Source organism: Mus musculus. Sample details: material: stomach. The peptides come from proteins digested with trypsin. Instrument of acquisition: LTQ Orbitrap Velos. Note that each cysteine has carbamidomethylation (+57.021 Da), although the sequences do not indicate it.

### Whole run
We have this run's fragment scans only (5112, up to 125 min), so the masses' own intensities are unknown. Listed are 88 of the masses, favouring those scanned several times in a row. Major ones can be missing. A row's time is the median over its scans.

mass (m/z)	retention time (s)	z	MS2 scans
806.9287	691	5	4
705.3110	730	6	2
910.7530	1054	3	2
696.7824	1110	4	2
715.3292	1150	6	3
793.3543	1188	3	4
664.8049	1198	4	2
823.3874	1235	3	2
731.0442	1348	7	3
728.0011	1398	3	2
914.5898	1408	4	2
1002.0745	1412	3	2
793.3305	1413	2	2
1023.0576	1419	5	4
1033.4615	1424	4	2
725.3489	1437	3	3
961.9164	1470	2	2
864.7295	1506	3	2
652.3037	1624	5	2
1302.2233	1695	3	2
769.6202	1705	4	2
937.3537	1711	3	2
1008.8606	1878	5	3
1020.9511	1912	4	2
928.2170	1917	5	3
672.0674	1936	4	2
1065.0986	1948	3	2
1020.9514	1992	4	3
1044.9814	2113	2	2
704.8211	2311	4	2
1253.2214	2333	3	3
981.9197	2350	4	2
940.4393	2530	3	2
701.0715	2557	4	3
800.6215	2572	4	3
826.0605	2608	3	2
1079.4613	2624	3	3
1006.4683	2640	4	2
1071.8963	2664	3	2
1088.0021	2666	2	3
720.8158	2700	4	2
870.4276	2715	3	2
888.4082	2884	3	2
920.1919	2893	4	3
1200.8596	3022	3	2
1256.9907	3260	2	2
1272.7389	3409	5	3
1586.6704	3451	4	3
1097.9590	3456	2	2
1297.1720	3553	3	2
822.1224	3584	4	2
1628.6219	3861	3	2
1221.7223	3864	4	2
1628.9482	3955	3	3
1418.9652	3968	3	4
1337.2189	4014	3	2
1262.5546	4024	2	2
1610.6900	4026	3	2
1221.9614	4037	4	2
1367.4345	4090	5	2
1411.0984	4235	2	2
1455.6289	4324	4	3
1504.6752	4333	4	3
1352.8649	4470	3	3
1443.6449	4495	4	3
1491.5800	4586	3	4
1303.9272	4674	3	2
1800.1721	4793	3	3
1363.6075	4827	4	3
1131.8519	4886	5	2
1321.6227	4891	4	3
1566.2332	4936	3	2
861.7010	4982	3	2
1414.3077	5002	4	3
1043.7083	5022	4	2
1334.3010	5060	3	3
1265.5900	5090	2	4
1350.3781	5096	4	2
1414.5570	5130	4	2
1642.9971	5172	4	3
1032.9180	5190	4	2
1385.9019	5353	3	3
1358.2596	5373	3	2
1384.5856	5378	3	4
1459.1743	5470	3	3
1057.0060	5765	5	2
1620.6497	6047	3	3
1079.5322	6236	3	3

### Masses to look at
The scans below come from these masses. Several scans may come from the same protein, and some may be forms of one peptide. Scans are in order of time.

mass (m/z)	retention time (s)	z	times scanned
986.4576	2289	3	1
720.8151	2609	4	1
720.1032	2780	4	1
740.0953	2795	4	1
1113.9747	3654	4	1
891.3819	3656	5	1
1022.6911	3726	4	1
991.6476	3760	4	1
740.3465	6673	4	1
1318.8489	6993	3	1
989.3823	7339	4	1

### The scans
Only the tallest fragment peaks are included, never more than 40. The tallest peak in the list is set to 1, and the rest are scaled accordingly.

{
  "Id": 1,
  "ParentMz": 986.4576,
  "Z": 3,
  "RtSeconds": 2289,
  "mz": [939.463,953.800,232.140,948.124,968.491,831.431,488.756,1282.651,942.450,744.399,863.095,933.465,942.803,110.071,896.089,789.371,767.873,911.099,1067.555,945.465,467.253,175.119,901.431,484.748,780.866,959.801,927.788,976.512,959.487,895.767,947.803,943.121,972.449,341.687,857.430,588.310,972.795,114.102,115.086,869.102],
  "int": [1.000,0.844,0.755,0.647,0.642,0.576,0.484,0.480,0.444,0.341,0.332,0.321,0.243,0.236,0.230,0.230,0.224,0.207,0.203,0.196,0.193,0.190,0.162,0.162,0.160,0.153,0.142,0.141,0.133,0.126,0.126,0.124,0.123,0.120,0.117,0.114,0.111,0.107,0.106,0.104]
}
Peak labels:
175.119 y1
232.140 y2
588.310 y5
744.399 y7
831.431 y8
968.491 y9
484.748 y9(2+)
1067.555 y10
1282.651 y12
942.450 y18(2+)
976.512 b8-H3PO4
488.756 b8-H3PO4(2+)
789.371 b14-H3PO4(2+)
953.800 precursor-H3PO4(3+)
110.071 Imm-H
Best hit: RDRPRQ(+0.98)PS(+79.97)PSQSSDSQVHSGVQVEGR - 90%
Protein: Truncated profilaggrin/filaggrin flaky tail mutant form (Flg, C1KG51), a common contaminant

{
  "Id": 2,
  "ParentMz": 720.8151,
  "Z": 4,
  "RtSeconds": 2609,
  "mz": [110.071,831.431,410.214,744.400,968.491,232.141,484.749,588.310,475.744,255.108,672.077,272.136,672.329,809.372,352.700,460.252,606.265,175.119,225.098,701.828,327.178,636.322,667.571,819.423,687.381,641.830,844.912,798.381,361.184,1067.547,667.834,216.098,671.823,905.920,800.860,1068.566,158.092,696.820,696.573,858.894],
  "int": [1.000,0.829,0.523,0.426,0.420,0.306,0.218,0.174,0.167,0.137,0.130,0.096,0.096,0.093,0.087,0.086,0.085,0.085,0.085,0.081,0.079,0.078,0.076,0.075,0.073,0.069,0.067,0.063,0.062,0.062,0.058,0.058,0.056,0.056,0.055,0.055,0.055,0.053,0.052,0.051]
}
Peak labels:
175.119 y1
232.141 y2
361.184 y3
460.252 y4
588.310 y5
687.381 y6
744.400 y7
831.431 y8
968.491 y9
484.749 y9(2+)
641.830 y12(2+)
272.136 b2
327.178 b5(2+)
158.092 y1-NH3
475.744 y9-H2O(2+)
255.108 b2-NH3
636.322 b5-NH3
819.423 b7-H3PO4
410.214 b7-H3PO4(2+)
606.265 b10-H3PO4(2+)
216.098 QS internal
225.098 HS internal
110.071 Imm-H
Best hit: DRPRQPS(+79.97)PS(+79.97)QSSDSQVHSGVQVEGR - 50%; alternatively DRPRQPS(+79.97)PSQS(+79.97)SDSQVHSGVQVEGR - 25%; alternatively DRPRQPS(+79.97)PSQSS(+79.97)DSQVHSGVQVEGR - 20%
The doubt is over which residue is modified.
Protein: Truncated profilaggrin/filaggrin flaky tail mutant form (Flg, C1KG51), a common contaminant

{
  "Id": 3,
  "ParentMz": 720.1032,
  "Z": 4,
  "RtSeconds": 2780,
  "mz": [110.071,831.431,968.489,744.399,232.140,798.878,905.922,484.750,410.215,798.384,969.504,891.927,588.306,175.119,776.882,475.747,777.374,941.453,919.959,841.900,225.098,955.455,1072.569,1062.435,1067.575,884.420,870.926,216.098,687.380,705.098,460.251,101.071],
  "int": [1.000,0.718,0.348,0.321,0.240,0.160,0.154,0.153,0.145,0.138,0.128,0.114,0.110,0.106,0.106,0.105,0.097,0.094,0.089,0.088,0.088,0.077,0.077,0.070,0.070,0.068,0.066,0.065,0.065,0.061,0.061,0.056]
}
Peak labels:
175.119 y1
232.140 y2
460.251 y4
588.306 y5
687.380 y6
744.399 y7
831.431 y8
968.489 y9
484.750 y9(2+)
1067.575 y10
798.384 b14(2+)
841.900 b15(2+)
905.922 b16(2+)
955.455 b17(2+)
475.747 y9-H2O(2+)
777.374 y15-H2O(2+)
1072.569 b9-H2O
216.098 SQ internal
225.098 HS internal
101.071 Imm-Q
110.071 Imm-H
Best hit: RDRPRQPSPSQ(+0.98)SSDSQVHSGVQVEGR - 40%; alternatively RDRPRQ(+0.98)PSPSQSSDSQVHSGVQVEGR - 40%; alternatively other - 20%
The doubt is over which residue is modified.
Protein: Truncated profilaggrin/filaggrin flaky tail mutant form (Flg, C1KG51), a common contaminant, if the peptide is right

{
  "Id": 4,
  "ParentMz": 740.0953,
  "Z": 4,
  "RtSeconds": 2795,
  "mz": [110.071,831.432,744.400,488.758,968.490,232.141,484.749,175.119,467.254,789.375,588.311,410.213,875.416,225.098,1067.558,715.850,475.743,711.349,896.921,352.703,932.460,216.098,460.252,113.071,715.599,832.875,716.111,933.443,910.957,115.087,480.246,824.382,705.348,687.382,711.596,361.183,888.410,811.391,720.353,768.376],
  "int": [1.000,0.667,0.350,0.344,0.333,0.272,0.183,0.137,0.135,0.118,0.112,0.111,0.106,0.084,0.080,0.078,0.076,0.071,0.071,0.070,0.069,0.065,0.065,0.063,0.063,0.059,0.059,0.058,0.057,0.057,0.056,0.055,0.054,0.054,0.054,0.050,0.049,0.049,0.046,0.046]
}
The same neutral mass as scan 1, at another charge, but 8 min later. Recurring here: scan 1's y1, y2, y5, y7, y8, y9, y9(2+) and y10.
Peak labels:
175.119 y1
232.141 y2
361.183 y3
460.252 y4
588.311 y5
687.382 y6
744.400 y7
831.432 y8
968.490 y9
484.749 y9(2+)
1067.558 y10
475.743 y9-H2O(2+)
933.443 y18-H2O(2+)
488.758 b8-H3PO4(2+)
789.375 b14-H3PO4(2+)
896.921 b16-H3PO4(2+)
715.599 precursor-H3PO4(4+)
216.098 SQ internal
225.098 HS internal
110.071 Imm-H
715.850 precursor-H3PO4(4+) M+1
Best hit: RDRPRQ(+0.98)PS(+79.97)PSQSSDSQVHSGVQVEGR - 80%; alternatively RDRPRQPS(+79.97)PSQ(+0.98)SSDSQVHSGVQVEGR - 5%
Protein: Truncated profilaggrin/filaggrin flaky tail mutant form (Flg, C1KG51), a common contaminant

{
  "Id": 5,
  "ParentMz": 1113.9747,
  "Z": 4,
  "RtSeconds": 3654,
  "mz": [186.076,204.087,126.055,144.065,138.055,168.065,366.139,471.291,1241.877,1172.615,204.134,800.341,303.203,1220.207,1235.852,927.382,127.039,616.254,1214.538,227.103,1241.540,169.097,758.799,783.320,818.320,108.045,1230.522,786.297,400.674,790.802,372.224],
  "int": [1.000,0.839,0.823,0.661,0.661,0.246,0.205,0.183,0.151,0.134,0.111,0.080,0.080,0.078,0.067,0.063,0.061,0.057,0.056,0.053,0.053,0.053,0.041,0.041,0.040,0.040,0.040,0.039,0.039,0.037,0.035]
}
Peak labels: none made
Best hit: unassigned

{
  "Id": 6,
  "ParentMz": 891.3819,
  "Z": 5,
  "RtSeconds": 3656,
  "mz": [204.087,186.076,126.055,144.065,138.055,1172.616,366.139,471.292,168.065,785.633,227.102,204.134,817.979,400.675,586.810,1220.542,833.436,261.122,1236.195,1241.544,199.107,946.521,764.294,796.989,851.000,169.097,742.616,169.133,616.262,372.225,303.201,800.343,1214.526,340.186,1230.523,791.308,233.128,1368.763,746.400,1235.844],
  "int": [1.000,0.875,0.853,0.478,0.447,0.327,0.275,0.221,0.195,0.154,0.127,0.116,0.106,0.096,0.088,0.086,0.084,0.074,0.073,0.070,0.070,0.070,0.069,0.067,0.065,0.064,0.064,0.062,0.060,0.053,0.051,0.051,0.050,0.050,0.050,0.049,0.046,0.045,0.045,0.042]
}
Peak labels: none made
Best hit: not identified

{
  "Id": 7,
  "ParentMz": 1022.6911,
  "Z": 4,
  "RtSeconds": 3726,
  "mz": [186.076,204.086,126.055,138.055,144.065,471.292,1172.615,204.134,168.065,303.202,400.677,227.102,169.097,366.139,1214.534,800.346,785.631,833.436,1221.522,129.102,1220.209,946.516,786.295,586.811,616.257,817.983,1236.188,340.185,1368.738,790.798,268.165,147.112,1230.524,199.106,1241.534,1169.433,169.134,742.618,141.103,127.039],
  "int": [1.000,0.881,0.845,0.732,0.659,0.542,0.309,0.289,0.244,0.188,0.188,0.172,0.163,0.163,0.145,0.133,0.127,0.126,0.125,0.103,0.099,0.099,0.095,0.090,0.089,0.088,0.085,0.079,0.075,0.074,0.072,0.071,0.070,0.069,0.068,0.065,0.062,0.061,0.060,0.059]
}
Peak labels:
147.112 y1
204.134 y2
303.202 y3
471.292 y5
833.436 y9
946.516 y10
1172.615 y12
586.811 y12(2+)
1368.738 y14
800.346 b6
400.677 b6(2+)
616.257 b9(2+)
790.798 b12(2+)
742.618 b17(3+)
785.631 b18(3+)
817.983 b19(3+)
129.102 y1-H2O
1169.433 b18-NH3(2+)
138.055 oxonium HexNAc fragment
144.065 oxonium HexNAc fragment
168.065 oxonium HexNAc-2H2O
186.076 oxonium HexNAc-H2O
204.086 oxonium HexNAc
366.139 oxonium HexHexNAc
1241.534 Y0(3+)
141.103 PA-CO internal
169.097 PA internal
199.106 TP internal
227.102 EP internal
268.165 PAV internal
340.185 PEL internal
Best hit: CDRRPDCRDM(+15.99)SDELNCEEPVPELSSSTPAVGK, carrying O-linked sugar of composition HexNAc1Hex1 (+365.132 Da) at an undetermined site - 90%
Protein: Basement membrane-specific heparan sulfate proteoglycan core protein (Hspg2, E9PZ16)

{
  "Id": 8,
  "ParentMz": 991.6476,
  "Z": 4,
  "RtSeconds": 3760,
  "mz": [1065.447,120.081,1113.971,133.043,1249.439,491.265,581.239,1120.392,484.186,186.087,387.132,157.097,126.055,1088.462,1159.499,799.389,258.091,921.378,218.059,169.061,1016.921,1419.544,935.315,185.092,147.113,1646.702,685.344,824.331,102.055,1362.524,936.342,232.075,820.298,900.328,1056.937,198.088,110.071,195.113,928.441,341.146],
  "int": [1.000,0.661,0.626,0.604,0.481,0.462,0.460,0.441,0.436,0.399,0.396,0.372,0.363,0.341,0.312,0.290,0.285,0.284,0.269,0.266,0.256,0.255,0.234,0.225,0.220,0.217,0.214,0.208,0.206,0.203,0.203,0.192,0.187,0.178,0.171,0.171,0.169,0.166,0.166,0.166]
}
Peak labels:
147.113 y1
491.265 y4
685.344 y6
799.389 y7
1088.462 y9
1159.499 y10
1646.702 y14
1016.921 y17(2+)
1065.447 y18(2+)
1113.971 y19(2+)
186.087 b2
1120.392 b10
1249.439 b11
1362.524 b12
1419.544 b13
1056.937 y18-NH3(2+)
169.061 b2-NH3
900.328 b8-H2O
157.097 SP-CO internal
185.092 SP internal
195.113 PP internal
218.059 GC internal
232.075 CA internal
258.091 PC internal
341.146 EPN internal
387.132 PCE internal
484.186 PPCE internal
581.239 PPPCE internal
102.055 Imm-E
110.071 Imm-H
120.081 Imm-F
133.043 Imm-C(cam)
Best hit: GQEDCRDGSDELGCASPPPCEPNEFACENGHCALK - 90%
Protein: Basement membrane-specific heparan sulfate proteoglycan core protein (Hspg2, E9PZ16)

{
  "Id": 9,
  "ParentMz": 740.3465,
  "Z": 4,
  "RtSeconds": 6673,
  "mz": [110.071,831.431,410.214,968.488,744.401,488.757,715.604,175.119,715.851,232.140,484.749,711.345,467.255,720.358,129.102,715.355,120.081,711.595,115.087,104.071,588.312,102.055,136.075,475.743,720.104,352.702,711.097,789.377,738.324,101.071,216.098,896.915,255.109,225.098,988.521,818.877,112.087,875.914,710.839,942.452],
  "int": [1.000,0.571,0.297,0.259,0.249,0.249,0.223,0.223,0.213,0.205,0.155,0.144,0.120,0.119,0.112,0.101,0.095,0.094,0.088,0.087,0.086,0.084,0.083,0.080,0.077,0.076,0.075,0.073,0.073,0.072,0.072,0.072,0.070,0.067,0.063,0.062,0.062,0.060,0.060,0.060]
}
Peak labels:
175.119 y1
232.140 y2
588.312 y5
744.401 y7
831.431 y8
968.488 y9
484.749 y9(2+)
942.452 y18(2+)
475.743 y9-H2O(2+)
255.109 b2-NH3
488.757 b8-H3PO4(2+)
789.377 b14-H3PO4(2+)
896.915 b16-H3PO4(2+)
715.604 precursor-H3PO4(4+)
216.098 SQ internal
225.098 HS internal
101.071 Imm-Q
102.055 Imm-E
110.071 Imm-H
112.087 Imm-R-NH3
715.851 precursor-H3PO4(4+) M+1
Best hit: RDRPRQ(+0.98)PS(+79.97)PSQSSDSQVHSGVQVEGR at M+1 - 85%; alternatively other - 15%
Protein: Truncated profilaggrin/filaggrin flaky tail mutant form (Flg, C1KG51), a common contaminant

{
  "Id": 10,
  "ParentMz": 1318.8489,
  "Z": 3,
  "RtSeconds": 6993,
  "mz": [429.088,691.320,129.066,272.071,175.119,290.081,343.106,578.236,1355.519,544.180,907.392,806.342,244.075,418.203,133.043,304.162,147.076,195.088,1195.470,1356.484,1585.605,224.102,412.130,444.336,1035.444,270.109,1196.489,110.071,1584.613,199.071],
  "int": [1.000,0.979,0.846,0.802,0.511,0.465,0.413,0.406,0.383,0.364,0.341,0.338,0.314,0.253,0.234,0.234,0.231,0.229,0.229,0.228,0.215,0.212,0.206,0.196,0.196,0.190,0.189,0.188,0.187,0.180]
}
Peak labels:
175.119 y1
304.162 y2
418.203 y3
578.236 y4
691.320 y5
806.342 y6
907.392 y7
1035.444 y8
1195.470 y9
1355.519 y10
1584.613 y12
290.081 b2
272.071 b2-H2O
343.106 b3-H2O
544.180 b5-H2O
195.088 GH internal
110.071 Imm-H
133.043 Imm-C(cam)
1585.605 y12 M+1
Best hit: ECANSCTSDYSQQGHVSSGSEVTQCCQTDLCNER - 90%
Protein: Lymphocyte antigen 6D (Ly6d, P35459)

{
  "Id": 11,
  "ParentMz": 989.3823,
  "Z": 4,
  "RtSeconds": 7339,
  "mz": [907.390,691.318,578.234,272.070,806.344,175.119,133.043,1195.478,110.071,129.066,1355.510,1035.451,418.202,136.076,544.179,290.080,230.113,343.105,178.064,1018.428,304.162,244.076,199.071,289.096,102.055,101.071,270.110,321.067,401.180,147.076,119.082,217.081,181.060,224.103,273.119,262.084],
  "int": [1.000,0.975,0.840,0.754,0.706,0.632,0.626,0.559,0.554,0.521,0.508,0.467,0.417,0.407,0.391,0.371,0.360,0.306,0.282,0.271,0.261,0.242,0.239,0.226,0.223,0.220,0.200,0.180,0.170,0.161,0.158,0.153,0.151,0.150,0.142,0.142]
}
Same neutral mass as scan 10, at another charge, but 6 min later. Recurring here: scan 10's y3, y4, y5, y6, y7, y8, y9 and y10.
Peak labels:
175.119 y1
304.162 y2
418.202 y3
578.234 y4
691.318 y5
806.344 y6
907.390 y7
1035.451 y8
1195.478 y9
1355.510 y10
290.080 b2
401.180 y3-NH3
1018.428 y8-NH3
272.070 b2-H2O
343.105 b3-H2O
544.179 b5-H2O
102.055 a1
262.084 a2
199.071 SE-H2O internal
217.081 SE internal
230.113 TQ internal
273.119 ANS internal
289.096 QC internal
321.067 CC internal
101.071 Imm-Q
110.071 Imm-H
133.043 Imm-C(cam)
136.076 Imm-Y
Best hit: ECANSCTSDYSQQGHVSSGSEVTQCCQTDLCNER - 90%
Protein: Lymphocyte antigen 6D (Ly6d, P35459)

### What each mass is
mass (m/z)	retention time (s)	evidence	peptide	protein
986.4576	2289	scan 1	RDRPRQ(+0.98)PS(+79.97)PSQSSDSQVHSGVQVEGR	Flg, a contaminant
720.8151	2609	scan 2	DRPRQPS(+79.97)PS(+79.97)QSSDSQVHSGVQVEGR (site uncertain)	Flg, a contaminant
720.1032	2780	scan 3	RDRPRQPSPSQ(+0.98)SSDSQVHSGVQVEGR (only a guess)	Flg, a contaminant, if the peptide is right
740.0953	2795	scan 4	RDRPRQ(+0.98)PS(+79.97)PSQSSDSQVHSGVQVEGR (uncertain)	Flg, a contaminant
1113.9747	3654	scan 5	unlabelled	-
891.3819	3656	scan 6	unlabelled	-
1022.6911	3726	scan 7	CDRRPDCRDM(+15.99)SDELNCEEPVPELSSSTPAVGK with O-linked sugar of composition HexNAc1Hex1 (+365.132 Da); the site is not settled	Hspg2
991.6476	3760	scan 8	GQEDCRDGSDELGCASPPPCEPNEFACENGHCALK	Hspg2
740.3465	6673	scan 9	RDRPRQ(+0.98)PS(+79.97)PSQSSDSQVHSGVQVEGR at M+1	Flg, a contaminant
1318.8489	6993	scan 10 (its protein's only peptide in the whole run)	ECANSCTSDYSQQGHVSSGSEVTQCCQTDLCNER	Ly6d (rests on one peptide)
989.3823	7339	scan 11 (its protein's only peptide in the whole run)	ECANSCTSDYSQQGHVSSGSEVTQCCQTDLCNER	Ly6d (rests on one peptide)

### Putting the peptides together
- Scans 1, 2, 4 and 9: 2 peptides of Truncated profilaggrin/filaggrin flaky tail mutant form (Flg, C1KG51), a common contaminant. These scans cover residues 315-340 of its 1920 residues. Scan 3 may belong here too.
- Scans 7 and 8: 2 peptides of Basement membrane-specific heparan sulfate proteoglycan core protein (Hspg2, E9PZ16). These scans cover residues 219-250 and 306-340 of its 4383 residues.